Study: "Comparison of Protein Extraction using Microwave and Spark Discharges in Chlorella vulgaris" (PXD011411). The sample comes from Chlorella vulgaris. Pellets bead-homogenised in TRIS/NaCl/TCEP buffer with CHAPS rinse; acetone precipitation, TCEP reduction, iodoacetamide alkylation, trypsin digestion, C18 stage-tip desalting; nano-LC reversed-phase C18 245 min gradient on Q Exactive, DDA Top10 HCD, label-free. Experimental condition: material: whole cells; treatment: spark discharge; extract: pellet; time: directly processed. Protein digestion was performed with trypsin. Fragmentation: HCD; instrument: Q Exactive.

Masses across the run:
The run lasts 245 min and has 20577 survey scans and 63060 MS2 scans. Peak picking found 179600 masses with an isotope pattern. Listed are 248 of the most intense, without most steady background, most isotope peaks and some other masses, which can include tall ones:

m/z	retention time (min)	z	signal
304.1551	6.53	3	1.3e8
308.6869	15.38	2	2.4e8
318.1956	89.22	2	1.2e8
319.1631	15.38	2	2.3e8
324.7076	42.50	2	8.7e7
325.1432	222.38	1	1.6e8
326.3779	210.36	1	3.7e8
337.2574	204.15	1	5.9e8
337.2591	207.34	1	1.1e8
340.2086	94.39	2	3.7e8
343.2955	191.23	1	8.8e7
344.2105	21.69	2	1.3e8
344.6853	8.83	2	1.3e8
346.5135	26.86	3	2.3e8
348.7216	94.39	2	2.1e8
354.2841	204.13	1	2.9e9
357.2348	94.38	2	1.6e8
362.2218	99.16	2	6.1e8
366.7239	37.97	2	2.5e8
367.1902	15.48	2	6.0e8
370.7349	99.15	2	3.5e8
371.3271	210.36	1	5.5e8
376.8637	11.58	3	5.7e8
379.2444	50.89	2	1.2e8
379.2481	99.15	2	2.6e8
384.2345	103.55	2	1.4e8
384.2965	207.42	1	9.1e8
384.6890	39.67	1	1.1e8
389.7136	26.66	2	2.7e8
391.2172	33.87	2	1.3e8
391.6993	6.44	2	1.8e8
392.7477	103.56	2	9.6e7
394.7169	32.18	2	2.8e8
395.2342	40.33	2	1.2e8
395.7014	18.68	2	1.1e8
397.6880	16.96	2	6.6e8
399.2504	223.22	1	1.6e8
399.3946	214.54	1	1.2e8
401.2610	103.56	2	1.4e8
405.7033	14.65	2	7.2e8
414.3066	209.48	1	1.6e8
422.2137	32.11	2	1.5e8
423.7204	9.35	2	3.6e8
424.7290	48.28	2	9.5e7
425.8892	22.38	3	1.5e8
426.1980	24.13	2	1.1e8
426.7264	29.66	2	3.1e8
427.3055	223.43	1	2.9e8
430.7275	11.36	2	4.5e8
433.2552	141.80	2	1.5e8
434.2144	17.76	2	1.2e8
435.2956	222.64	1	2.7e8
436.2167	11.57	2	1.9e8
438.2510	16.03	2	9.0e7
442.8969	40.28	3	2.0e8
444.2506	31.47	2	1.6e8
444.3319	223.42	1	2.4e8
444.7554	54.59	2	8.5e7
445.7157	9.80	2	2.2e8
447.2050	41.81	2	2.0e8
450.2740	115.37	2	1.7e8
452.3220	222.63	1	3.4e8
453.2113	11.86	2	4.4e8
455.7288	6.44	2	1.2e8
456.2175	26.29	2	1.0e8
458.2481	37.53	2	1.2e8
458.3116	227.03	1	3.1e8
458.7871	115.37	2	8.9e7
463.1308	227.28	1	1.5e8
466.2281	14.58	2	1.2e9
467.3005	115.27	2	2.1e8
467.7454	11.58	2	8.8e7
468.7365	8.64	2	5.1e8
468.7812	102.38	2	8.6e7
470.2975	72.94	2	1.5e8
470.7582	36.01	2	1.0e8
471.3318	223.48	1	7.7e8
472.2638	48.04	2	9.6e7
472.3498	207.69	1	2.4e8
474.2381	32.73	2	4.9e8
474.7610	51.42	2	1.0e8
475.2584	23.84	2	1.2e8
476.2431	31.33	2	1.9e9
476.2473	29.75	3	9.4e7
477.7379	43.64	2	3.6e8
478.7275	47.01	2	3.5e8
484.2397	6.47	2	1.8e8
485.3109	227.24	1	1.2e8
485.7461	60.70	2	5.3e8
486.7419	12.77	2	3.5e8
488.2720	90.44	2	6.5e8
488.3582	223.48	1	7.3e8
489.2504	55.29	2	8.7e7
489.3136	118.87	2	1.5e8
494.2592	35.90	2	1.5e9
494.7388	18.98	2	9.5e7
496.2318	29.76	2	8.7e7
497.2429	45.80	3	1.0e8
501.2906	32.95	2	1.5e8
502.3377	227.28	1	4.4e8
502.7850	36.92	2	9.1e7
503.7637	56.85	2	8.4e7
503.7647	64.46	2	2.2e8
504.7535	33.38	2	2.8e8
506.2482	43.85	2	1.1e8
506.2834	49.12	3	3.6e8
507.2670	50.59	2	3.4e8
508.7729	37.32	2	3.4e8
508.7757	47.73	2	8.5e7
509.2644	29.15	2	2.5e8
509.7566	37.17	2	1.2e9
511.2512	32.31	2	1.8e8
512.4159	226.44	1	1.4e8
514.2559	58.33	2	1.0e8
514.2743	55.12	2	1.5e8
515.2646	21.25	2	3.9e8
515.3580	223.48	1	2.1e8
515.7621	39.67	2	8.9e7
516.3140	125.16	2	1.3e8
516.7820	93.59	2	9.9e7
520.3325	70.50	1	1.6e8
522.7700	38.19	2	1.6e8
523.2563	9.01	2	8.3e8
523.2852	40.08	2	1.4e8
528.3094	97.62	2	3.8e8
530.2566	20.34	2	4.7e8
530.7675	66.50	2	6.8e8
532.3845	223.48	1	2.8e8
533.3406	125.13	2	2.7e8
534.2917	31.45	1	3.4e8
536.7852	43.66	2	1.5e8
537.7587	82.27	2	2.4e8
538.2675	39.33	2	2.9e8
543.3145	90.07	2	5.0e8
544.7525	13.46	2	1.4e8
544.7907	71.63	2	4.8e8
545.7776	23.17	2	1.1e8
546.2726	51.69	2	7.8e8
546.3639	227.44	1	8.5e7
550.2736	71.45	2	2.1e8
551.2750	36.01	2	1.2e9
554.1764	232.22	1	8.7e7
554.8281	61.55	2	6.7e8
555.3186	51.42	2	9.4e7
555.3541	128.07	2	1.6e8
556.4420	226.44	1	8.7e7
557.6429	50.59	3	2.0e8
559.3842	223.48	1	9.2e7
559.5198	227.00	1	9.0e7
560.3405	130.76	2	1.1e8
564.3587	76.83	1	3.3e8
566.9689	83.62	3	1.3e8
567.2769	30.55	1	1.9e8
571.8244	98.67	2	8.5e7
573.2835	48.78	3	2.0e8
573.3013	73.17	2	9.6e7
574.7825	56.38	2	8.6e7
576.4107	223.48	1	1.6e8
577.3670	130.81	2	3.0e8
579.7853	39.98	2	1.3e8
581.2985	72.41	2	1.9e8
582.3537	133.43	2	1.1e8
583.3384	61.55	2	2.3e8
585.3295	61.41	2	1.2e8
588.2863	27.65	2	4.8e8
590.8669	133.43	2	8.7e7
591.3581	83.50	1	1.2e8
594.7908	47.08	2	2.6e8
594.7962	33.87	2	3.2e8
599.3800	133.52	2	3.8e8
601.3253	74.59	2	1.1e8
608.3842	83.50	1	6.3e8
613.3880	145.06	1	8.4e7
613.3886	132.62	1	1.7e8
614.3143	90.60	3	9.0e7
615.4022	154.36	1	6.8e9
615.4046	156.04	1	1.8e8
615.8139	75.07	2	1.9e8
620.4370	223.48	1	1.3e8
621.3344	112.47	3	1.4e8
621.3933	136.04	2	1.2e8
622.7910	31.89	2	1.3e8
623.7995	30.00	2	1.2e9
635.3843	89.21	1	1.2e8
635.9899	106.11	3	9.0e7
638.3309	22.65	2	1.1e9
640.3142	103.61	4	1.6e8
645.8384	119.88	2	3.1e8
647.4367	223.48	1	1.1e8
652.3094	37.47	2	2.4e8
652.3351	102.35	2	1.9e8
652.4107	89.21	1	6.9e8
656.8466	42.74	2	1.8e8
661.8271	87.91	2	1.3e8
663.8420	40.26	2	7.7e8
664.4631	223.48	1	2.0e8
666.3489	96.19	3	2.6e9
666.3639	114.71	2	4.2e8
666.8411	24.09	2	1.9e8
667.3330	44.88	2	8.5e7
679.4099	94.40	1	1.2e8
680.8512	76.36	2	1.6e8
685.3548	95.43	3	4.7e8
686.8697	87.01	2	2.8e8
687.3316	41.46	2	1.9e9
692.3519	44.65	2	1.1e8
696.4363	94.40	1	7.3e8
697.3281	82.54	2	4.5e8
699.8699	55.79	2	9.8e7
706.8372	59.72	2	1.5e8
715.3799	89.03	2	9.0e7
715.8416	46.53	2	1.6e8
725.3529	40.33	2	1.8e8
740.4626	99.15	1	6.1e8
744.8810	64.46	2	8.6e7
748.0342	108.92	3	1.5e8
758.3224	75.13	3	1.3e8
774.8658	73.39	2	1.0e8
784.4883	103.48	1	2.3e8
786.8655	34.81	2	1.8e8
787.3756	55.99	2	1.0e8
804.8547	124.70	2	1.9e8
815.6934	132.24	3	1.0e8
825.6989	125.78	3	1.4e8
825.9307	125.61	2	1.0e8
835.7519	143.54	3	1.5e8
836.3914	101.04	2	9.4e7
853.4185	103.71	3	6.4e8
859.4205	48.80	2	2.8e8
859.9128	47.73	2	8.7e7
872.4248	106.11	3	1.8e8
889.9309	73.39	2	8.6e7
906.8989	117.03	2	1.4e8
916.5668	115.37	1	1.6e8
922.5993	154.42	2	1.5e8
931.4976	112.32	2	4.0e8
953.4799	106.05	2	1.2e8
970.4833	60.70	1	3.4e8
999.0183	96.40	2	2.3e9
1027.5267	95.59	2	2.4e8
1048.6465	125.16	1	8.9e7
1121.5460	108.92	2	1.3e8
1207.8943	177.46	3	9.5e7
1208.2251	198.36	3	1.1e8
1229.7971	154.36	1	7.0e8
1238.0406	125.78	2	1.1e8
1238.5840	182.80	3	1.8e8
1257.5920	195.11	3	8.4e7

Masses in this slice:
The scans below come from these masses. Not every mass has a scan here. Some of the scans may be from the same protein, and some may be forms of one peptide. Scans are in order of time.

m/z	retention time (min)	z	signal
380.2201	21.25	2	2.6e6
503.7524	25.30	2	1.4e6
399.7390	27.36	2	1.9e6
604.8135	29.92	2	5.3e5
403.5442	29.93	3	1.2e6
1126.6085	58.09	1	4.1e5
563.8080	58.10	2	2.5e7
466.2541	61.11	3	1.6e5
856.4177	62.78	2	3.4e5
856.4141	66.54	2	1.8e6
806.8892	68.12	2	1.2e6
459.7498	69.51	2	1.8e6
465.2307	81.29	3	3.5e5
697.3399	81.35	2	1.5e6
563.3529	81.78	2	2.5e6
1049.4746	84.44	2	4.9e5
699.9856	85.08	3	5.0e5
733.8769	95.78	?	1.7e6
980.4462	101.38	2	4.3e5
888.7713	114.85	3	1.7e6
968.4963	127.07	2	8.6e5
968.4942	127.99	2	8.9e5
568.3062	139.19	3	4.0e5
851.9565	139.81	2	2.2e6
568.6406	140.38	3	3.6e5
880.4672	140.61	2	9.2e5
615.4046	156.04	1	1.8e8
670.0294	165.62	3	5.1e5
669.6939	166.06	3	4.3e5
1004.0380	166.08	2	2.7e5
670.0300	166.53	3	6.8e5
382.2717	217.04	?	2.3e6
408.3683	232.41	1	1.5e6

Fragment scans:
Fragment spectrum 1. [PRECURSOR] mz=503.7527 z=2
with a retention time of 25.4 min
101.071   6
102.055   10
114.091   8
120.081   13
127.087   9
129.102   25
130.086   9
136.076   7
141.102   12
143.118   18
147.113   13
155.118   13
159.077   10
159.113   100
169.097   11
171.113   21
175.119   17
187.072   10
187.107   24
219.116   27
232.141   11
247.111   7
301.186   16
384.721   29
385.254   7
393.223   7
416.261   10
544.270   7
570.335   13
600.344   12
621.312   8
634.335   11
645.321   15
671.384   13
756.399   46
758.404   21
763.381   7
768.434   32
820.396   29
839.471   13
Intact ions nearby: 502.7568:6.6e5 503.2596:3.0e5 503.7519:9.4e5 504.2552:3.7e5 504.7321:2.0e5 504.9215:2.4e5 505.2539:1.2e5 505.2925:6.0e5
Shortlist: {"SVGEAM[+15.9949]AIGR": "confident"}
Identified fragments: 102.055 -> E immonium; 159.113 -> a2; 169.097 -> b2-H2O; 175.119 -> y1; 187.107 -> b2; 232.141 -> y2; 416.261 -> y4; 570.335 -> y6-CH4SO; 634.335 -> y6; 756.399 -> y8-CH4SO; 763.381 -> y7; 820.396 -> y8

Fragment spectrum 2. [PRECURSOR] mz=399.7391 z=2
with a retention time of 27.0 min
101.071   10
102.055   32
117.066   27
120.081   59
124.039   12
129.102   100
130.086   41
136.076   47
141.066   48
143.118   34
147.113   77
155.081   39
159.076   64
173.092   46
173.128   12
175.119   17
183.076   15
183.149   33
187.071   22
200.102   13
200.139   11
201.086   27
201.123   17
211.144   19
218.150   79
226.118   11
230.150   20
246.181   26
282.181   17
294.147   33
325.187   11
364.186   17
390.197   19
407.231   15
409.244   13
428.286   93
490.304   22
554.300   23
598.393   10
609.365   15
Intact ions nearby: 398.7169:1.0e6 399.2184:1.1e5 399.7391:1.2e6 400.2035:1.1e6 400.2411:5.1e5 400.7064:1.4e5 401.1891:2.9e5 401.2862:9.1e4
Shortlist: {"EAAVPIAK": "fairly confident"}
Identified fragments: 102.055 -> a1; 129.102 -> y1-H2O; 130.086 -> y1-NH3; 147.113 -> y1; 173.092 -> a2; 183.076 -> b2-H2O; 200.139 -> y2-H2O; 201.086 -> b2; 201.123 -> y2-NH3; 218.150 -> y2; 282.181 -> PIA internal; 428.286 -> y4; 598.393 -> y6

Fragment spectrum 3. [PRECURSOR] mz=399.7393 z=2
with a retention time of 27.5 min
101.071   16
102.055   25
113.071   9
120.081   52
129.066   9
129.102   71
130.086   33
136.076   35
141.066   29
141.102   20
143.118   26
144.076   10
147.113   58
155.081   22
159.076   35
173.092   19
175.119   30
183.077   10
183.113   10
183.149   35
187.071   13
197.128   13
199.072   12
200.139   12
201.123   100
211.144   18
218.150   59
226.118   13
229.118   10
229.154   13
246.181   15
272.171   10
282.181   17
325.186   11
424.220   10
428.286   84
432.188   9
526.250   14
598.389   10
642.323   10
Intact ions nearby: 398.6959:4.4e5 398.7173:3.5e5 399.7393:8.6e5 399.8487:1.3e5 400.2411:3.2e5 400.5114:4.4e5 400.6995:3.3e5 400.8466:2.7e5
Same precursor as scan 2. The peaks in common include scan 2's y1, y2, y4 and y6.
Shortlist: {"EAAVPIAK": "confident"}
Identified fragments: 102.055 -> a1; 129.102 -> y1-H2O; 130.086 -> y1-NH3; 147.113 -> y1; 173.092 -> a2; 183.077 -> b2-H2O; 200.139 -> y2-H2O; 201.123 -> y2-NH3; 218.150 -> y2; 282.181 -> PIA internal; 428.286 -> y4; 598.389 -> y6

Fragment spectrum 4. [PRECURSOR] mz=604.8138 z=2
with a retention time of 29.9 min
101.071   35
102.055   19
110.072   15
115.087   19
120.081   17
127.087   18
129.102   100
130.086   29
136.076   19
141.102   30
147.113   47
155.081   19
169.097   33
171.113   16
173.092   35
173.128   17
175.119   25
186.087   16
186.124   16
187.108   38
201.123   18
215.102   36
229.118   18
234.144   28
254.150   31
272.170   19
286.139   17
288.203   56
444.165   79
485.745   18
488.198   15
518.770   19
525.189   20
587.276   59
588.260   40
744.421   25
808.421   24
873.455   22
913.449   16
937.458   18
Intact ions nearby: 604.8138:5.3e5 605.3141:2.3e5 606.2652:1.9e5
Shortlist: {"ATVEALKDM[+15.9949]SK": "confident"}
Identified fragments: 102.055 -> E immonium; 129.102 -> y1-H2O; 130.086 -> y1-NH3; 147.113 -> y1; 155.081 -> b2-H2O; 173.092 -> b2; 234.144 -> y2; 254.150 -> b3-H2O; 518.770 -> y9^2; 744.421 -> y7-CH4SO; 808.421 -> y7; 937.458 -> y8

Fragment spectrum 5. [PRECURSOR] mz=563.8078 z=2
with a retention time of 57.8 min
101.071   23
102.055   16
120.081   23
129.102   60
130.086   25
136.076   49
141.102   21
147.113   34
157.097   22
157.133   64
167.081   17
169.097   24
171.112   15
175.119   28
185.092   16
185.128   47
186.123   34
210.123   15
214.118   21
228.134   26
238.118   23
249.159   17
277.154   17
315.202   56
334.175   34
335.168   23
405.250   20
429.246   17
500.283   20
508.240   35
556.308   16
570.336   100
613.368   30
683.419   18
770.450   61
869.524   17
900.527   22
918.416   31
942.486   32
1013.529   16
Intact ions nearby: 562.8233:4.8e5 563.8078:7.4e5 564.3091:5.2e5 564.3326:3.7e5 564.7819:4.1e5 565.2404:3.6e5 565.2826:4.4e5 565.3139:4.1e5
Shortlist: {"LADDVLANPAK": "confident"}
Identified fragments: 129.102 -> y1-H2O; 130.086 -> y1-NH3; 147.113 -> y1; 157.133 -> a2; 185.128 -> b2; 315.202 -> y3; 429.246 -> y4; 500.283 -> y5; 613.368 -> y6; 942.486 -> y9; 1013.529 -> y10

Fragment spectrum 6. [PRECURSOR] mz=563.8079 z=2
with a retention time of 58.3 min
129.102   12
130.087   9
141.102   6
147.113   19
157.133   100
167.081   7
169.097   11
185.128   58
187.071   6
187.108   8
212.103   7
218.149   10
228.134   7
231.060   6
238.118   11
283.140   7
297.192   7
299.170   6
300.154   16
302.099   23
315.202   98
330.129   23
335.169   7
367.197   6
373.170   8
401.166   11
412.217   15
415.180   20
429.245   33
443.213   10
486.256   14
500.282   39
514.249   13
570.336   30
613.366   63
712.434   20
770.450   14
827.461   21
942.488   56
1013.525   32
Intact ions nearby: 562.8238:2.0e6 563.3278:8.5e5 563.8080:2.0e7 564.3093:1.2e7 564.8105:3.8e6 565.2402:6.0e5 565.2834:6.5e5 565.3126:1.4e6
The same precursor as scan 5. Shared peaks include scan 5's b2, y1, y3, y4, y5, y6, y9 and y10.
Shortlist: {"LADDVLANPAK": "confident"}
Identified fragments: 129.102 -> y1-H2O; 130.087 -> y1-NH3; 141.102 -> PA-CO internal; 147.113 -> y1; 157.133 -> a2; 169.097 -> PA internal; 185.128 -> b2; 187.071 -> AD internal; 212.103 -> NP internal; 218.149 -> y2; 231.060 -> DD internal; 283.140 -> ANP internal; 297.192 -> y3-H2O; 299.170 -> LAN internal; 300.154 -> b3; 302.099 -> ADD internal; 315.202 -> y3; 330.129 -> DDV internal; 401.166 -> ADDV internal; 412.217 -> y4-NH3; 415.180 -> b4; 429.245 -> y4; 443.213 -> DDVL internal; 486.256 -> a5; 500.282 -> y5; 514.249 -> b5; 613.366 -> y6; 712.434 -> y7; 827.461 -> y8; 942.488 -> y9; 1013.525 -> y10

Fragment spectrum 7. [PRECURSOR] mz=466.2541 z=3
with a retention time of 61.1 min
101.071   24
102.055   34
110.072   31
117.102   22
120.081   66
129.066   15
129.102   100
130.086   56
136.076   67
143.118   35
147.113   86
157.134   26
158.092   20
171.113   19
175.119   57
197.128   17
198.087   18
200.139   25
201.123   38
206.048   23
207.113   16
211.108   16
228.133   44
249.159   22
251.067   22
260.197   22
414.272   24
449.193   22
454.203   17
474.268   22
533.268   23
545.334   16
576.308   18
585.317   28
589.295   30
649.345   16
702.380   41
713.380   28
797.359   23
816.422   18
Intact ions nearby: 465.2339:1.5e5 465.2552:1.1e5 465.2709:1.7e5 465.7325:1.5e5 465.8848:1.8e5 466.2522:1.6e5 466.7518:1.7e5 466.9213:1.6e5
Shortlist: {"VQEGRPNAGDLLK": "fairly confident"}
Identified fragments: 101.071 -> Q immonium; 102.055 -> E immonium; 129.102 -> y1-H2O; 130.086 -> y1-NH3; 147.113 -> y1; 200.139 -> a2; 211.108 -> b2-NH3; 228.133 -> b2; 260.197 -> y2; 545.334 -> y5; 576.308 -> y11-H2O^2; 585.317 -> y11^2; 649.345 -> y12^2; 713.380 -> y7-NH3

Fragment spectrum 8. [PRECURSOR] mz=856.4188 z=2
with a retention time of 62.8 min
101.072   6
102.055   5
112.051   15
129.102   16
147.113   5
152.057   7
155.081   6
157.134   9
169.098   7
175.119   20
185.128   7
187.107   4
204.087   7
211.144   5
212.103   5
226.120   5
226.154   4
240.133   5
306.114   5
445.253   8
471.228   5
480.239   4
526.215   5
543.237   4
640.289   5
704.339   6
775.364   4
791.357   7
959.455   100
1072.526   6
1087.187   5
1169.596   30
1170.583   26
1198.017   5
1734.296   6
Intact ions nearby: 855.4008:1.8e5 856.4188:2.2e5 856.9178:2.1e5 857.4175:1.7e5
Shortlist: {"ALEDNPLPASSGN[+0.9840]GNVR": "fairly confident"}
Identified fragments: 102.055 -> E immonium; 157.134 -> a2; 169.098 -> PA internal; 175.119 -> y1; 185.128 -> b2; 211.144 -> PL internal; 212.103 -> NP internal; 445.253 -> y4; 471.228 -> y10-H2O^2; 480.239 -> y10^2; 526.215 -> b5-NH3; 543.237 -> b5; 640.289 -> b6; 704.339 -> y7; 791.357 -> y8; 959.455 -> y10; 1072.526 -> y11; 1169.596 -> y12

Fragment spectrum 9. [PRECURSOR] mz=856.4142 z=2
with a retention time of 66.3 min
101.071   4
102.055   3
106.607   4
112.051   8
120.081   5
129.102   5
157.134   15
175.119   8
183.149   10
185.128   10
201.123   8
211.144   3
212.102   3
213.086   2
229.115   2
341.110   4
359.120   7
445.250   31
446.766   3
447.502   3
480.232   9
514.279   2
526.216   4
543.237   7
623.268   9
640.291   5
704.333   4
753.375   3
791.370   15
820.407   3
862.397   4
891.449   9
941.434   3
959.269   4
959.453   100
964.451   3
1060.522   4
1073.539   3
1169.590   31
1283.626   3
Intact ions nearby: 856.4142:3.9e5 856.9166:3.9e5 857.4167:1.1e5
Same precursor as scan 8, but 3 min later. Shared peaks include scan 8's b6, y1, y4, y7, y8, y10, y10^2 and y12.
Shortlist: {"ALEDNPLPASSGN[+0.9840]GNVR": "confident"}
Identified fragments: 102.055 -> E immonium; 157.134 -> a2; 175.119 -> y1; 183.149 -> PL-CO internal; 185.128 -> b2; 211.144 -> PL internal; 212.102 -> NP internal; 341.110 -> EDN-H2O internal; 359.120 -> EDN internal; 445.250 -> y4; 480.232 -> y10^2; 526.216 -> b5-NH3; 543.237 -> b5; 623.268 -> b6-NH3; 640.291 -> b6; 704.333 -> y7; 753.375 -> b7; 791.370 -> y8; 862.397 -> y9; 941.434 -> y10-H2O; 959.453 -> y10; 1169.590 -> y12; 1283.626 -> y13

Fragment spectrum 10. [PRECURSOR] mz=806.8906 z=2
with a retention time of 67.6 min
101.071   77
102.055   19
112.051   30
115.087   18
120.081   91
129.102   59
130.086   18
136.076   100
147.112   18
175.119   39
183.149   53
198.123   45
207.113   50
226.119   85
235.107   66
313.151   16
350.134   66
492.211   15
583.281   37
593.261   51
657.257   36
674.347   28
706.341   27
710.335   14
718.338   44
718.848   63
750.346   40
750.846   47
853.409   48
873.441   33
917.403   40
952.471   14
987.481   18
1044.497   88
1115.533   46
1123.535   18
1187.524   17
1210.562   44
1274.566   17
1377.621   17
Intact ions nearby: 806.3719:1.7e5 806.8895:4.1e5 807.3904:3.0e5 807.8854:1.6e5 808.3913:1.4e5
Shortlist: {"LPQSGNVFITM[+15.9949]M[+15.9949]DK": "fairly confident"}
Identified fragments: 101.071 -> Q immonium; 120.081 -> F immonium; 129.102 -> y1-H2O; 130.086 -> y1-NH3; 147.112 -> y1; 183.149 -> a2; 492.211 -> y4-CH4SO; 593.261 -> y5-CH4SO; 657.257 -> y5; 706.341 -> y6-CH4SO; 750.346 -> y13^2; 750.846 -> y13^2 iso1; 853.409 -> y7-CH4SO; 917.403 -> y7; 952.471 -> y8-CH4SO; 1123.535 -> y10-CH4SO; 1187.524 -> y10; 1210.562 -> y11-CH4SO; 1274.566 -> y11

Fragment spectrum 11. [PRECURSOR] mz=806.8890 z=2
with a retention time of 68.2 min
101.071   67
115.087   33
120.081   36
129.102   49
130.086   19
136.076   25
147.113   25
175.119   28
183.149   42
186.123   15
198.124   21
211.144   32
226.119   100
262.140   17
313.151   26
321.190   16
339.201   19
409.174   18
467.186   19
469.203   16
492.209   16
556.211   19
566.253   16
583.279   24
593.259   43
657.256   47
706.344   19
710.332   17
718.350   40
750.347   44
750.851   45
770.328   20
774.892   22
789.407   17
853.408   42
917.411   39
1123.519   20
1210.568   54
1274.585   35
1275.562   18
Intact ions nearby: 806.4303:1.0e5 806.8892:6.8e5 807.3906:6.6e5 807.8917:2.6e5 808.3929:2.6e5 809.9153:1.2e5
The same precursor as scan 10. The peaks in common include scan 10's y1, y5, y7, y11 and y13^2.
Shortlist: {"LPQSGNVFITM[+15.9949]M[+15.9949]DK": "confident"}
Identified fragments: 101.071 -> Q immonium; 120.081 -> F immonium; 129.102 -> y1-H2O; 130.086 -> y1-NH3; 147.113 -> y1; 183.149 -> a2; 211.144 -> b2; 262.140 -> y2; 313.151 -> PQS internal; 321.190 -> b3-H2O; 339.201 -> b3; 409.174 -> y3; 492.209 -> y4-CH4SO; 556.211 -> y4; 593.259 -> y5-CH4SO; 657.256 -> y5; 706.344 -> y6-CH4SO; 718.350 -> y13-CH4SO^2; 750.347 -> y13^2; 750.851 -> y13^2 iso1; 774.892 -> precursor-CH4SO^2; 853.408 -> y7-CH4SO; 917.411 -> y7; 1274.585 -> y11

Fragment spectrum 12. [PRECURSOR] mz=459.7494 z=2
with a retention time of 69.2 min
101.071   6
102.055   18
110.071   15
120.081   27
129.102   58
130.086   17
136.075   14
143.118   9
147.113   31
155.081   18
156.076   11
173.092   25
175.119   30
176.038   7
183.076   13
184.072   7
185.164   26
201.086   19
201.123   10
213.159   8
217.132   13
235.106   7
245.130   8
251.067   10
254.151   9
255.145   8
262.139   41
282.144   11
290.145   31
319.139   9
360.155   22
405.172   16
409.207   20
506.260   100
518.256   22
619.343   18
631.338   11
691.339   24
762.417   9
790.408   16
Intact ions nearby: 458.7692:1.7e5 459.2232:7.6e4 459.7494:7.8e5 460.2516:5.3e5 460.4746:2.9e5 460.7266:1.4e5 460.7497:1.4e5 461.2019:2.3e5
Shortlist: {"EAVLPFDK": "confident"}
Identified fragments: 102.055 -> a1; 120.081 -> F immonium; 129.102 -> y1-H2O; 130.086 -> y1-NH3; 147.113 -> y1; 173.092 -> a2; 183.076 -> b2-H2O; 185.164 -> VL-CO internal; 201.086 -> b2; 213.159 -> VL internal; 262.139 -> y2; 282.144 -> b3-H2O; 360.155 -> PFD internal; 409.207 -> y3; 506.260 -> y4; 619.343 -> y5

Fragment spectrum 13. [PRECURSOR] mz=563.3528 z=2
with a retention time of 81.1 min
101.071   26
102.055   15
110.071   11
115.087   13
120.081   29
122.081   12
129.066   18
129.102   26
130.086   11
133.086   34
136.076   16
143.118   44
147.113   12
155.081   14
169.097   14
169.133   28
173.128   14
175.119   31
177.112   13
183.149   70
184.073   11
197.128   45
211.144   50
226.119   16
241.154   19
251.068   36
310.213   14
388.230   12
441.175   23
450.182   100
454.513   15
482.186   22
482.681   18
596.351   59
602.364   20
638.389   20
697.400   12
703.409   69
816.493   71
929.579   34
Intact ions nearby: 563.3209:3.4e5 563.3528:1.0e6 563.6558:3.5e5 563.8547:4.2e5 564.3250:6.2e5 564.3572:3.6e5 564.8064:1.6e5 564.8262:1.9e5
Shortlist: {"VPIITTIAAAR": "confident"}
Identified fragments: 169.133 -> a2; 175.119 -> y1; 197.128 -> b2; 310.213 -> b3; 388.230 -> y4; 602.364 -> y6; 703.409 -> y7; 816.493 -> y8; 929.579 -> y9

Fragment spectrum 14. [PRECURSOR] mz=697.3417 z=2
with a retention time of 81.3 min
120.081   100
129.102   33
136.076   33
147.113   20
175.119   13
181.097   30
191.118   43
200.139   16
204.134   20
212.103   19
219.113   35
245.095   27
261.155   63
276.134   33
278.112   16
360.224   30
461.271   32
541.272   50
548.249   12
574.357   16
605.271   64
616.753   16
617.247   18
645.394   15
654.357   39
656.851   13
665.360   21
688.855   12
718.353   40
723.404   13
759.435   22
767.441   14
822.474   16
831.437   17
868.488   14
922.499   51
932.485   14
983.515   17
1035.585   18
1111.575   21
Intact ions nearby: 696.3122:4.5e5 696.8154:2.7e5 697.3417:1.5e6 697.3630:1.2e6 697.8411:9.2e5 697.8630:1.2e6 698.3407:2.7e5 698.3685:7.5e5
Shortlist: {"FAGADTLLGPEM[+15.9949]R": "confident"}
Identified fragments: 120.081 -> F immonium; 175.119 -> y1; 191.118 -> a2; 219.113 -> b2; 276.134 -> b3; 541.272 -> y5-CH4SO; 548.249 -> y4; 605.271 -> y5; 654.357 -> y6-CH4SO; 718.353 -> y6; 767.441 -> y7-CH4SO; 831.437 -> y7; 868.488 -> y8-CH4SO; 932.485 -> y8; 983.515 -> y9-CH4SO; 1111.575 -> y11-CH4SO
Probably mixed in: M[+15.9949]PNIYNALTVGGK, 2+, precursor 697.36. Ions: 147.113 -> y1; 204.134 -> y2; 245.095 -> b2; 261.155 -> y3; 360.224 -> y4; 461.271 -> y5; 574.357 -> y6; 645.394 -> y7; 759.435 -> y8; 922.499 -> y9; 1035.585 -> y10

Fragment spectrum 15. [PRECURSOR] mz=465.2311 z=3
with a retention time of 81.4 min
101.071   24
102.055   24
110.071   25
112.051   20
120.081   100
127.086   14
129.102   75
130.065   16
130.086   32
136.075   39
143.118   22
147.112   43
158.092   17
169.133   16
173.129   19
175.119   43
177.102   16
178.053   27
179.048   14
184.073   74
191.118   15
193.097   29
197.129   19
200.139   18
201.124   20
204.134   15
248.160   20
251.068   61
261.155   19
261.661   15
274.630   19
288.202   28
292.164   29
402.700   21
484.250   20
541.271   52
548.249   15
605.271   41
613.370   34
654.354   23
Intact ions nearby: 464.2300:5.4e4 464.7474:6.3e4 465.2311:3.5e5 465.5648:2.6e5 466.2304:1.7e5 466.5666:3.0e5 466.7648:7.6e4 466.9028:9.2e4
The same neutral mass as scan 14, at another charge and at about the same time. The peaks in common include that scan's y1, y4 and y5.
Shortlist: {"FAGADTLLGPEM[+15.9949]R": "fairly confident"}
Identified fragments: 102.055 -> E immonium; 120.081 -> F immonium; 158.092 -> y1-NH3; 175.119 -> y1; 191.118 -> a2; 274.630 -> y4^2; 484.250 -> y4-CH4SO; 541.271 -> y5-CH4SO; 548.249 -> y4; 605.271 -> y5; 654.354 -> y6-CH4SO

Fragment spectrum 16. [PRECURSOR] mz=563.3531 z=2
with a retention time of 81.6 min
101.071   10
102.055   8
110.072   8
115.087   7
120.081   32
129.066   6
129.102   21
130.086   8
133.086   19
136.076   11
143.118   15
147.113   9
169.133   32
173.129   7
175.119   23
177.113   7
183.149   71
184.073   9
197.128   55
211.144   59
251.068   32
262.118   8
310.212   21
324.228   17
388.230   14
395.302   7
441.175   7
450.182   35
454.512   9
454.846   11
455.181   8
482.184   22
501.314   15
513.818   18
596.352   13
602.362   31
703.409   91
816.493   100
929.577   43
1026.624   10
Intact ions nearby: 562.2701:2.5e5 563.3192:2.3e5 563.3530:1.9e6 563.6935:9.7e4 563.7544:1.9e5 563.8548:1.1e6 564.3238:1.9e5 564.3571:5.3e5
The same precursor as scan 13. The peaks in common include that scan's b2, b3, y1, y4, y6, y7, y8 and y9.
Shortlist: {"VPIITTIAAAR": "confident"}
Identified fragments: 169.133 -> a2; 175.119 -> y1; 183.149 -> PI-CO internal; 197.128 -> b2; 211.144 -> PI internal; 310.212 -> b3; 324.228 -> PII internal; 388.230 -> y4; 501.314 -> y5; 513.818 -> y10^2; 602.362 -> y6; 703.409 -> y7; 816.493 -> y8; 929.577 -> y9; 1026.624 -> y10

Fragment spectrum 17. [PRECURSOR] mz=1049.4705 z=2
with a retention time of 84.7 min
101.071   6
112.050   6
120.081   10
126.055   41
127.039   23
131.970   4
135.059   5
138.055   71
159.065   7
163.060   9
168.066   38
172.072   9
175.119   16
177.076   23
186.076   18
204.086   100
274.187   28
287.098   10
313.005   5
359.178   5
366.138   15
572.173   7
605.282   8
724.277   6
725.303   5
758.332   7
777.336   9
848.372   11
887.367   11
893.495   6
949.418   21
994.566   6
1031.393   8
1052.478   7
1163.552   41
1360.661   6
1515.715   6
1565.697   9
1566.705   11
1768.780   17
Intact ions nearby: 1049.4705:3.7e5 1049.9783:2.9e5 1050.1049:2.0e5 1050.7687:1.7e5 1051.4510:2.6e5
Shortlist: {"NGDIQM[+15.9949]M[+15.9949]IITTAGDESDVR": "confident"}
Identified fragments: 101.071 -> Q immonium; 172.072 -> b2; 175.119 -> y1; 274.187 -> y2; 287.098 -> b3; 605.282 -> y5; 777.336 -> y7; 848.372 -> y8; 949.418 -> y9; 1163.552 -> y11

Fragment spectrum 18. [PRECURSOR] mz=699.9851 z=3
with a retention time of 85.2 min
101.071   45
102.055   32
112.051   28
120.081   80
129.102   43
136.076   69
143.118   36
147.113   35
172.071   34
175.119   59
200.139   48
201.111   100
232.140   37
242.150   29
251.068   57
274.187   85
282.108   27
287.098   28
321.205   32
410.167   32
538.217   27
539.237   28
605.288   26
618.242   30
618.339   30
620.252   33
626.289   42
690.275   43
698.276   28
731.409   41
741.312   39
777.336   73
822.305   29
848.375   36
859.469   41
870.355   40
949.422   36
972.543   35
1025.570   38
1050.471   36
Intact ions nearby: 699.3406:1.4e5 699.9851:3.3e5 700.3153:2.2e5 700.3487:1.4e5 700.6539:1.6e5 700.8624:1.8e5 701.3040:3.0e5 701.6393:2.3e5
Same neutral mass as scan 17, at another charge. Shared peaks include that scan's b2, b3, y1, y2, y5, y7, y8 and y9.
Shortlist: {"NGDIQM[+15.9949]M[+15.9949]IITTAGDESDVR": "confident"}
Identified fragments: 101.071 -> Q immonium; 102.055 -> E immonium; 172.071 -> b2; 175.119 -> y1; 274.187 -> y2; 287.098 -> b3; 605.288 -> y5; 777.336 -> y7; 822.305 -> b7; 848.375 -> y8; 949.422 -> y9; 1050.471 -> y10

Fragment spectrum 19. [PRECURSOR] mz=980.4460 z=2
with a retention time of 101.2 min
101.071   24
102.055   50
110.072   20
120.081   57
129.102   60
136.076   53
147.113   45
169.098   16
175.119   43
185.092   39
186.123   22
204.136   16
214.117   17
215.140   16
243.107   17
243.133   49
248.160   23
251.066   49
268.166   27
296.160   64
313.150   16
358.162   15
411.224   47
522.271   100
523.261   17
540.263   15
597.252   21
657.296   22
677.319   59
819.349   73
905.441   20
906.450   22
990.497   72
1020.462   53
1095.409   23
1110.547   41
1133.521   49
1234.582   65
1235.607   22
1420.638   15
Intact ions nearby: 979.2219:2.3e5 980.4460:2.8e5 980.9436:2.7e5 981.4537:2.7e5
Shortlist: {"[-17.0265]-QALEDGETLDDIHEYTK": "confident"}
Identified fragments: 101.071 -> Q immonium; 102.055 -> E immonium; 110.072 -> H immonium; 129.102 -> y1-H2O; 136.076 -> Y immonium; 147.113 -> y1; 248.160 -> y2; 268.166 -> a3; 296.160 -> b3; 358.162 -> LED internal; 411.224 -> y3; 540.263 -> y4; 597.252 -> b6; 677.319 -> y5; 905.441 -> y7; 906.450 -> y7 iso1; 1020.462 -> y8; 1234.582 -> y10

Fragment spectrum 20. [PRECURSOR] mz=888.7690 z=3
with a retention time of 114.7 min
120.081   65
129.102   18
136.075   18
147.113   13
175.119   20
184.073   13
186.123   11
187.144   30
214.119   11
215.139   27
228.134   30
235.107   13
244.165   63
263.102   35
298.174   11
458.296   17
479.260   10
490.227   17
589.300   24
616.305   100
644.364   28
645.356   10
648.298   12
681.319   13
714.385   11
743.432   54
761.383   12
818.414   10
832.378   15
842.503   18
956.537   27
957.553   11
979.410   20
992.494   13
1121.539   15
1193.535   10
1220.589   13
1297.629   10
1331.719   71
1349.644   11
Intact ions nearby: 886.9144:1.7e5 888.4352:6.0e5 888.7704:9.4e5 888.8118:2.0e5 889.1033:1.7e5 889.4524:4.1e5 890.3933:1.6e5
Shortlist: {"AEGYQVILLNSNPATIM[+15.9949]TDPGTADR at M+1": "leaning", "AEGYQVILLN[+0.9840]SNPATIM[+15.9949]TDPGTADR": "doubtful", "AEGYQVILLNSN[+0.9840]PATIM[+15.9949]TDPGTADR": "doubtful"}
A deamidated peptide is hard to tell from a heavier isotope of the unmodified one.
Identified fragments under the best match: 136.075 -> Y immonium; 175.119 -> y1; 616.305 -> y6; 648.298 -> b6; 681.319 -> y13^2; 761.383 -> b7; 832.378 -> y8; 979.410 -> y9; 1193.535 -> y11; 1297.629 -> y13-CH4SO

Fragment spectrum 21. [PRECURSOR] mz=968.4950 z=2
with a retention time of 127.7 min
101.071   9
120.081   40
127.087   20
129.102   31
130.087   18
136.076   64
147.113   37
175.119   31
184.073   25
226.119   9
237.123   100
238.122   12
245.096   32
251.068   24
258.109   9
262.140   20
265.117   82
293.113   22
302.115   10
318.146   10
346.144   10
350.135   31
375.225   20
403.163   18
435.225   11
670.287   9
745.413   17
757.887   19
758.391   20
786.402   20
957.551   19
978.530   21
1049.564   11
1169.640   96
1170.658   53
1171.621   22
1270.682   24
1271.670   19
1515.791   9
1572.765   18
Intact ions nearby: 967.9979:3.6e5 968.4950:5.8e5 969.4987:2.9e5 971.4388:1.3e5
Shortlist: {"TYVGPM[+15.9949]TPDLVEQILDK at M+1": "confident"}
Identified fragments: 101.071 -> Q immonium; 129.102 -> y1-H2O; 130.087 -> y1-NH3; 136.076 -> Y immonium; 147.113 -> y1; 237.123 -> a2; 245.096 -> PM[+15.9949] internal; 258.109 -> EQ internal; 262.140 -> y2; 265.117 -> b2; 302.115 -> GPM[+15.9949] internal; 346.144 -> PM[+15.9949]T internal; 375.225 -> y3; 403.163 -> GPM[+15.9949]T internal; 745.413 -> y6; 757.887 -> y13^2; 758.391 -> y13^2 iso1; 786.402 -> y14^2; 957.551 -> y8; 1169.640 -> y10; 1270.682 -> y11

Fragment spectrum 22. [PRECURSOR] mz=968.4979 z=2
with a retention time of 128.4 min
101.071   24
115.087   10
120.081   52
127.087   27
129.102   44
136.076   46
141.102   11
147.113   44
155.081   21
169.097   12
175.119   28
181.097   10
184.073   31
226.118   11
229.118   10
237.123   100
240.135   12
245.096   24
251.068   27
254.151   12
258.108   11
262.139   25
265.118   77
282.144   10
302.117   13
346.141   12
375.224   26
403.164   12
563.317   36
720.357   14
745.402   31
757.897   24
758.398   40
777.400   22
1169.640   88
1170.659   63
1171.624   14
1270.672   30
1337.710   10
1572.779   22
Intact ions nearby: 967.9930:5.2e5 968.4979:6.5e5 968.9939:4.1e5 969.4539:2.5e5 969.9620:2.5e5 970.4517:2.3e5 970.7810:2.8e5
Shortlist: {"TYVGPM[+15.9949]TPDLVEQILDK at M+1": "confident"}
Identified fragments: 101.071 -> Q immonium; 127.087 -> GP-CO internal; 129.102 -> y1-H2O; 136.076 -> Y immonium; 147.113 -> y1; 155.081 -> GP internal; 229.118 -> DL internal; 237.123 -> a2; 245.096 -> PM[+15.9949] internal; 254.151 -> VGP internal; 258.108 -> EQ internal; 262.139 -> y2; 265.118 -> b2; 302.117 -> GPM[+15.9949] internal; 346.141 -> PM[+15.9949]T internal; 375.224 -> y3; 403.164 -> GPM[+15.9949]T internal; 745.402 -> y6; 757.897 -> y13^2; 758.398 -> y13^2 iso1; 777.400 -> y14-H2O^2; 1169.640 -> y10; 1270.672 -> y11

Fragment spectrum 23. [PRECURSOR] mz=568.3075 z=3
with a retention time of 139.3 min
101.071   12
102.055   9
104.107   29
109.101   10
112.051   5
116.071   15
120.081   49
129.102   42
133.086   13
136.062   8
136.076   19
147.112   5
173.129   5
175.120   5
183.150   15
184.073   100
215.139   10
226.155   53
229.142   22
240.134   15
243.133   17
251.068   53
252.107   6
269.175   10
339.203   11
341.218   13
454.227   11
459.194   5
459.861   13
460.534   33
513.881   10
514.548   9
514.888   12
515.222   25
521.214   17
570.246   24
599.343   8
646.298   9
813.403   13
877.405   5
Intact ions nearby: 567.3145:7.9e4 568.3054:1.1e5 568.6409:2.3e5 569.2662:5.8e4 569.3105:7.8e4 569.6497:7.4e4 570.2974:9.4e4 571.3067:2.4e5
Shortlist: {"GSLELVPLQDYFPKP": "tentative"}
Identified fragments: 101.071 -> Q immonium; 102.055 -> E immonium; 116.071 -> y1; 120.081 -> F immonium; 136.076 -> Y immonium; 226.155 -> y2-H2O; 240.134 -> b3-H2O; 341.218 -> y3; 599.343 -> b6; 877.405 -> y7-NH3

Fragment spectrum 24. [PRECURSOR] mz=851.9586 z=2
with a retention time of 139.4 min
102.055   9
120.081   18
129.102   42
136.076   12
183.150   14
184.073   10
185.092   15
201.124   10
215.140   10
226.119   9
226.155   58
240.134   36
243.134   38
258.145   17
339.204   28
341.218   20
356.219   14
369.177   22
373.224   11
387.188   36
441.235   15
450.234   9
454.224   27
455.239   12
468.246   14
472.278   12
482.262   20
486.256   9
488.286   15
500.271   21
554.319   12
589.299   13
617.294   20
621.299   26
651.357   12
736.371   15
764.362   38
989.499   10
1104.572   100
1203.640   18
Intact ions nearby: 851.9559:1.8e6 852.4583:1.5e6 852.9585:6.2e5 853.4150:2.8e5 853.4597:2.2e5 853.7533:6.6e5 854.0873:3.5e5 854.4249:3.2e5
Shortlist: {"GSLELVPLQDYFPKP": "confident"}
Identified fragments: 102.055 -> E immonium; 120.081 -> F immonium; 136.076 -> Y immonium; 201.124 -> SL internal; 215.140 -> LE-CO internal; 226.155 -> y2-H2O; 240.134 -> b3-H2O; 243.134 -> LE internal; 258.145 -> b3; 339.204 -> PLQ internal; 341.218 -> y3; 356.219 -> LEL internal; 369.177 -> b4-H2O; 373.224 -> FPK internal; 387.188 -> b4; 472.278 -> a5; 482.262 -> b5-H2O; 488.286 -> y4; 500.271 -> b5; 617.294 -> PLQDY internal; 764.362 -> PLQDYF internal; 1104.572 -> y9; 1203.640 -> y10

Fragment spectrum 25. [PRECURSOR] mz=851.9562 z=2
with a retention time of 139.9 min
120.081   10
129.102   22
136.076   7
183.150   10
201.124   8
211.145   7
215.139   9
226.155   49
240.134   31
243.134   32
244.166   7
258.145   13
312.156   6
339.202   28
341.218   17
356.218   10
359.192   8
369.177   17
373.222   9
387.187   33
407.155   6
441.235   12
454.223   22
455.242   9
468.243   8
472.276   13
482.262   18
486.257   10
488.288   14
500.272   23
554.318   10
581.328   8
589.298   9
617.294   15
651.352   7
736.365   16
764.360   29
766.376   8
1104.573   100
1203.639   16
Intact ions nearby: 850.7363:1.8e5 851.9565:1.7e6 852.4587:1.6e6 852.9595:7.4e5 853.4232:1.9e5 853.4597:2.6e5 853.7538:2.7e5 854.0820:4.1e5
The same precursor as scan 24. The peaks in common include that scan's b3, b4, b5, y3, y4, y9 and y10.
Shortlist: {"GSLELVPLQDYFPKP": "confident"}
Identified fragments: 120.081 -> F immonium; 136.076 -> Y immonium; 183.150 -> PL-CO internal; 201.124 -> SL internal; 211.145 -> PL internal; 215.139 -> LE-CO internal; 226.155 -> y2-H2O; 240.134 -> b3-H2O; 243.134 -> LE internal; 244.166 -> y2; 258.145 -> b3; 339.202 -> PLQ internal; 341.218 -> y3; 356.218 -> LEL internal; 359.192 -> a4; 369.177 -> b4-H2O; 373.222 -> FPK internal; 387.187 -> b4; 407.155 -> QDY internal; 472.276 -> a5; 482.262 -> b5-H2O; 488.288 -> y4; 500.272 -> b5; 581.328 -> b6-H2O; 617.294 -> PLQDY internal; 651.352 -> y5; 764.360 -> PLQDYF internal; 766.376 -> y6; 1104.573 -> y9; 1203.639 -> y10

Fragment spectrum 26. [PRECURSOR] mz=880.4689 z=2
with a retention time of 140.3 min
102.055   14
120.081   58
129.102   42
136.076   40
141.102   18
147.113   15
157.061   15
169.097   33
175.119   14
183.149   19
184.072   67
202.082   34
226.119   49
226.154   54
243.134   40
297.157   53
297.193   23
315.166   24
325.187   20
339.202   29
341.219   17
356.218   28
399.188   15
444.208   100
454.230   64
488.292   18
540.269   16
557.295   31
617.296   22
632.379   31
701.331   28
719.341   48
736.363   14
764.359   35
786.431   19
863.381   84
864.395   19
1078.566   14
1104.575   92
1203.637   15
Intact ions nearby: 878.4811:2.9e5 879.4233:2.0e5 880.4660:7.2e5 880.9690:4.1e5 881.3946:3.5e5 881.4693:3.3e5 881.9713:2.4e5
Relative to scan 24, this peptide measures about 57.02 Da heavier. Shared peaks include that scan's y3, y4, y9 and y10. Moved by the same mass: scan 24's b3 to 315.166, b4 to 444.208, b5 to 557.295.
Shortlist: {"[+57.0215]-GSLELVPLQDYFPKP": "leaning"}
Identified fragments: 102.055 -> E immonium; 120.081 -> F immonium; 136.076 -> Y immonium; 184.072 -> b2-H2O; 202.082 -> b2; 226.154 -> y2-H2O; 243.134 -> LE internal; 297.157 -> b3-H2O; 315.166 -> b3; 339.202 -> PLQ internal; 341.219 -> y3; 356.218 -> LEL internal; 444.208 -> b4; 454.230 -> PLQD internal; 488.292 -> y4; 557.295 -> b5; 617.296 -> PLQDY internal; 764.359 -> PLQDYF internal; 1104.575 -> y9; 1203.637 -> y10

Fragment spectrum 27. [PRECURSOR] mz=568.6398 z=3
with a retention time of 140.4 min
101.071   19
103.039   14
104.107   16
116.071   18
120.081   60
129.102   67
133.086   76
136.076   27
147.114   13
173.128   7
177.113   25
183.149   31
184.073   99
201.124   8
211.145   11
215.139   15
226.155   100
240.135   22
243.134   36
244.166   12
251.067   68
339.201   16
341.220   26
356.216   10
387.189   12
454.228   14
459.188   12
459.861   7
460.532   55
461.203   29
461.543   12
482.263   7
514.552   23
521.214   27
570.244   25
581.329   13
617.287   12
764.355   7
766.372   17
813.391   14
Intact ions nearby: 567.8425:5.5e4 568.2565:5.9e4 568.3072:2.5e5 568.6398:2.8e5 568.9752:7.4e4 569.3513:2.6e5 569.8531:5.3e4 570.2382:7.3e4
Shortlist: {"GSLELVPLQDYFPKP at M+1": "fairly confident"}
Identified fragments: 101.071 -> Q immonium; 116.071 -> y1; 120.081 -> F immonium; 136.076 -> Y immonium; 226.155 -> y2-H2O; 240.135 -> b3-H2O; 244.166 -> y2; 341.220 -> y3; 387.189 -> b4; 482.263 -> b5-H2O; 581.329 -> b6-H2O; 766.372 -> y6

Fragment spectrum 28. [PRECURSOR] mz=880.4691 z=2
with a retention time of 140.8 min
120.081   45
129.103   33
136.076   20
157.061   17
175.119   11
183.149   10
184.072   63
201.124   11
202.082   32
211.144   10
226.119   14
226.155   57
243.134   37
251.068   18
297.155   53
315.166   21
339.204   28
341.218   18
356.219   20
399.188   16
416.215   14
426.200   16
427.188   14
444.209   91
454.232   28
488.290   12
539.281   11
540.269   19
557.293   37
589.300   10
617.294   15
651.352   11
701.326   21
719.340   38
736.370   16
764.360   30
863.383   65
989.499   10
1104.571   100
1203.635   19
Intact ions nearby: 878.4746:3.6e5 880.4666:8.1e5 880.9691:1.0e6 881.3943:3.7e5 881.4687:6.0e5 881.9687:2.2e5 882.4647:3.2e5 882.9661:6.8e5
Relative to scan 24, this peptide measures about 57.02 Da heavier. Recurring here: that scan's y3, y4, y9 and y10. Shifted by that mass: scan 24's b3 to 315.166, b4 to 444.209, b5 to 557.293.
Shortlist: {"[+57.0215]-GSLELVPLQDYFPKP": "tentative"}
Identified fragments: 120.081 -> F immonium; 136.076 -> Y immonium; 183.149 -> PL-CO internal; 184.072 -> b2-H2O; 201.124 -> SL internal; 202.082 -> b2; 211.144 -> PL internal; 226.155 -> y2-H2O; 243.134 -> LE internal; 297.155 -> b3-H2O; 315.166 -> b3; 339.204 -> PLQ internal; 341.218 -> y3; 356.219 -> LEL internal; 416.215 -> a4; 426.200 -> b4-H2O; 444.209 -> b4; 454.232 -> PLQD internal; 488.290 -> y4; 539.281 -> b5-H2O; 557.293 -> b5; 617.294 -> PLQDY internal; 651.352 -> y5; 764.360 -> PLQDYF internal; 1104.571 -> y9; 1203.635 -> y10

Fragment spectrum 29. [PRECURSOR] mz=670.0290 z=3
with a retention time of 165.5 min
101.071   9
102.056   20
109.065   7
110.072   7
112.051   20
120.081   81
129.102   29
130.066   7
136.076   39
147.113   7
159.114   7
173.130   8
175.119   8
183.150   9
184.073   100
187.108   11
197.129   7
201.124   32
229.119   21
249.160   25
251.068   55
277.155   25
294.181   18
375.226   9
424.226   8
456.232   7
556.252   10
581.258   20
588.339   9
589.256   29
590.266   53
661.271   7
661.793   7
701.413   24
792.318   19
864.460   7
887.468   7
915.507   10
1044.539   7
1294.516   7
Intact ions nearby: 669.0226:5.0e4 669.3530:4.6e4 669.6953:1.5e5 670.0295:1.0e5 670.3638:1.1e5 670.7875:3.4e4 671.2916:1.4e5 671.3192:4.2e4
Shortlist: {"LYFEPLTVEDVLNVVEK at M+1": "confident"}
Identified fragments: 102.056 -> E immonium; 120.081 -> F immonium; 129.102 -> y1-H2O; 130.066 -> y2-NH3^2; 136.076 -> Y immonium; 147.113 -> y1; 249.160 -> a2; 277.155 -> b2; 375.226 -> y3; 424.226 -> b3; 588.339 -> y5; 701.413 -> y6; 864.460 -> b7; 915.507 -> y8; 1044.539 -> y9

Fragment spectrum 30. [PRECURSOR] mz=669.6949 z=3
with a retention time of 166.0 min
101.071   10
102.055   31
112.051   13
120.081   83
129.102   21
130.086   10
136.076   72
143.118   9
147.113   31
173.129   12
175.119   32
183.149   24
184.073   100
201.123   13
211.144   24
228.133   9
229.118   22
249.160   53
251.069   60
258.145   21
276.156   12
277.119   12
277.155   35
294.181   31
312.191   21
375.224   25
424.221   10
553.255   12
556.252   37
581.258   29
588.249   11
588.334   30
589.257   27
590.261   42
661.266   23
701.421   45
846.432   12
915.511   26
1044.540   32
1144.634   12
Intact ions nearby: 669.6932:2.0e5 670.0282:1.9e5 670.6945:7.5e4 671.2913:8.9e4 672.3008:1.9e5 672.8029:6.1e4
Shortlist: {"LYFEPLTVEDVLNVVEK": "confident"}
Identified fragments: 102.055 -> E immonium; 120.081 -> F immonium; 129.102 -> y1-H2O; 130.086 -> y1-NH3; 136.076 -> Y immonium; 147.113 -> y1; 173.129 -> TV-CO internal; 183.149 -> PL-CO internal; 201.123 -> TV internal; 211.144 -> PL internal; 228.133 -> LN internal; 229.118 -> VE internal; 249.160 -> a2; 258.145 -> y2-H2O; 276.156 -> y2; 277.119 -> FE internal; 277.155 -> b2; 294.181 -> PLT-H2O internal; 312.191 -> PLT internal; 375.224 -> y3; 424.221 -> b3; 553.255 -> b4; 588.334 -> y5; 701.421 -> y6; 846.432 -> b7-H2O; 915.511 -> y8; 1044.540 -> y9

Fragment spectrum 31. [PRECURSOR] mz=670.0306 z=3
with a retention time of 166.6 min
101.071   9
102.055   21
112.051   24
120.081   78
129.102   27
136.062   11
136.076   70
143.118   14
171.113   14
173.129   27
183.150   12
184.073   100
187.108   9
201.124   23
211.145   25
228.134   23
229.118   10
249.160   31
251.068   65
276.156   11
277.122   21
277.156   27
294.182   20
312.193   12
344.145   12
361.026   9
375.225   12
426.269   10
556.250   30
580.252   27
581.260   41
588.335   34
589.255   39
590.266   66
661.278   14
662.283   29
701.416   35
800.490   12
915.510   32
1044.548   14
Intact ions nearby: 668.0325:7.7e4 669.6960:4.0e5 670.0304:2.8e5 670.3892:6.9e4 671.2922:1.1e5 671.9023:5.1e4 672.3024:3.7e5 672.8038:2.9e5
Shortlist: {"LYFEPLTVEDVLNVVEK at M+1": "confident"}
Identified fragments: 102.055 -> E immonium; 120.081 -> F immonium; 129.102 -> y1-H2O; 136.076 -> Y immonium; 249.160 -> a2; 276.156 -> y2; 277.156 -> b2; 294.182 -> PLT-H2O internal; 312.193 -> PLT internal; 344.145 -> VED internal; 375.225 -> y3; 426.269 -> VLNV internal; 588.335 -> y5; 701.416 -> y6; 800.490 -> y7; 915.510 -> y8; 1044.548 -> y9

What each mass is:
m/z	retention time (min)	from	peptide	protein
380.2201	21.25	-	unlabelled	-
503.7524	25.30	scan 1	SVGEAM[+15.9949]AIGR	Carbamoyl phosphate synthase arginine-specific large chain, chloroplastic (A0A9D4YTS2)
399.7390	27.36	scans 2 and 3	EAAVPIAK	Carbamoyl phosphate synthase arginine-specific large chain, chloroplastic (A0A9D4YTS2)
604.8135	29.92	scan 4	ATVEALKDM[+15.9949]SK	Carbamoyl phosphate synthase arginine-specific large chain, chloroplastic (A0A9D4YTS2)
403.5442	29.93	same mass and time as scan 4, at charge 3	ATVEALKDM[+15.9949]SK	Carbamoyl phosphate synthase arginine-specific large chain, chloroplastic (A0A9D4YTS2)
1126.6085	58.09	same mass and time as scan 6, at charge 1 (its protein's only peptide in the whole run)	LADDVLANPAK	Uncharacterized protein (A0A9D4TPF1) (rests on one peptide)
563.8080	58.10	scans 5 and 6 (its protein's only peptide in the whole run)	LADDVLANPAK	Uncharacterized protein (A0A9D4TPF1) (rests on one peptide)
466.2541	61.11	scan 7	VQEGRPNAGDLLK	Carbamoyl phosphate synthase arginine-specific large chain, chloroplastic (A0A9D4YTS2)
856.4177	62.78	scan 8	ALEDNPLPASSGN[+0.9840]GNVR	Carbamoyl phosphate synthase arginine-specific large chain, chloroplastic (A0A9D4YTS2)
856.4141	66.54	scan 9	ALEDNPLPASSGN[+0.9840]GNVR	Carbamoyl phosphate synthase arginine-specific large chain, chloroplastic (A0A9D4YTS2)
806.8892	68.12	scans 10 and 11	LPQSGNVFITM[+15.9949]M[+15.9949]DK	Carbamoyl phosphate synthase arginine-specific large chain, chloroplastic (A0A9D4YTS2)
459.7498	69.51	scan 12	EAVLPFDK	Carbamoyl phosphate synthase arginine-specific large chain, chloroplastic (A0A9D4YTS2)
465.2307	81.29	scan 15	FAGADTLLGPEM[+15.9949]R	Carbamoyl phosphate synthase arginine-specific large chain, chloroplastic (A0A9D4YTS2)
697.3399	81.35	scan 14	FAGADTLLGPEM[+15.9949]R	Carbamoyl phosphate synthase arginine-specific large chain, chloroplastic (A0A9D4YTS2)
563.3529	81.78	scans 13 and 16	VPIITTIAAAR	Carbamoyl phosphate synthase arginine-specific large chain, chloroplastic (A0A9D4YTS2)
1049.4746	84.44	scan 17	NGDIQM[+15.9949]M[+15.9949]IITTAGDESDVR	Carbamoyl phosphate synthase arginine-specific large chain, chloroplastic (A0A9D4YTS2)
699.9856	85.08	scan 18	NGDIQM[+15.9949]M[+15.9949]IITTAGDESDVR	Carbamoyl phosphate synthase arginine-specific large chain, chloroplastic (A0A9D4YTS2)
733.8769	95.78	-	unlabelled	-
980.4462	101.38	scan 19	[-17.0265]-QALEDGETLDDIHEYTK	Carbamoyl phosphate synthase arginine-specific large chain, chloroplastic (A0A9D4YTS2)
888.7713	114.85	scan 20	AEGYQVILLNSNPATIM[+15.9949]TDPGTADR at M+1 (uncertain)	Carbamoyl phosphate synthase arginine-specific large chain, chloroplastic (A0A9D4YTS2)
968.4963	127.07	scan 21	TYVGPM[+15.9949]TPDLVEQILDK at M+1	Carbamoyl phosphate synthase arginine-specific large chain, chloroplastic (A0A9D4YTS2)
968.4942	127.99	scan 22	TYVGPM[+15.9949]TPDLVEQILDK at M+1	Carbamoyl phosphate synthase arginine-specific large chain, chloroplastic (A0A9D4YTS2)
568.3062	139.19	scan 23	GSLELVPLQDYFPKP (uncertain)	Carbamoyl phosphate synthase arginine-specific large chain, chloroplastic (A0A9D4YTS2), if the peptide is right
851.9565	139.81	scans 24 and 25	GSLELVPLQDYFPKP	Carbamoyl phosphate synthase arginine-specific large chain, chloroplastic (A0A9D4YTS2)
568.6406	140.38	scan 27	GSLELVPLQDYFPKP at M+1	Carbamoyl phosphate synthase arginine-specific large chain, chloroplastic (A0A9D4YTS2)
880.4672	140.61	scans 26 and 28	[+57.0215]-GSLELVPLQDYFPKP (uncertain)	Carbamoyl phosphate synthase arginine-specific large chain, chloroplastic (A0A9D4YTS2), if the peptide is right
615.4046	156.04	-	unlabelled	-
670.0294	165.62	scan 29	LYFEPLTVEDVLNVVEK at M+1	Carbamoyl phosphate synthase arginine-specific large chain, chloroplastic (A0A9D4YTS2)
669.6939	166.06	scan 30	LYFEPLTVEDVLNVVEK	Carbamoyl phosphate synthase arginine-specific large chain, chloroplastic (A0A9D4YTS2)
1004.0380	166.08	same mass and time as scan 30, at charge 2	LYFEPLTVEDVLNVVEK	Carbamoyl phosphate synthase arginine-specific large chain, chloroplastic (A0A9D4YTS2)
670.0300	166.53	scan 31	LYFEPLTVEDVLNVVEK at M+1	Carbamoyl phosphate synthase arginine-specific large chain, chloroplastic (A0A9D4YTS2)
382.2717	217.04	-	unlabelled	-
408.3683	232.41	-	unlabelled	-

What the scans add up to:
- Scans 1, 2, 3, 4, 7, 8, 9, 10, 11, 12, 13, 14, 15, 16, 17, 18, 19, 20, 21, 22, 24, 25, 27, 29, 30 and 31: 15 peptides of Carbamoyl phosphate synthase arginine-specific large chain, chloroplastic (D9Q98_008071, A0A9D4YTS2). These scans cover residues 111-152, 452-461, 512-528, 686-702, 727-743, 976-996, 1023-1036, 1039-1046, 1079-1110 and 1124-1160 of its 1160 residues. Scans 23, 26 and 28 may belong here too.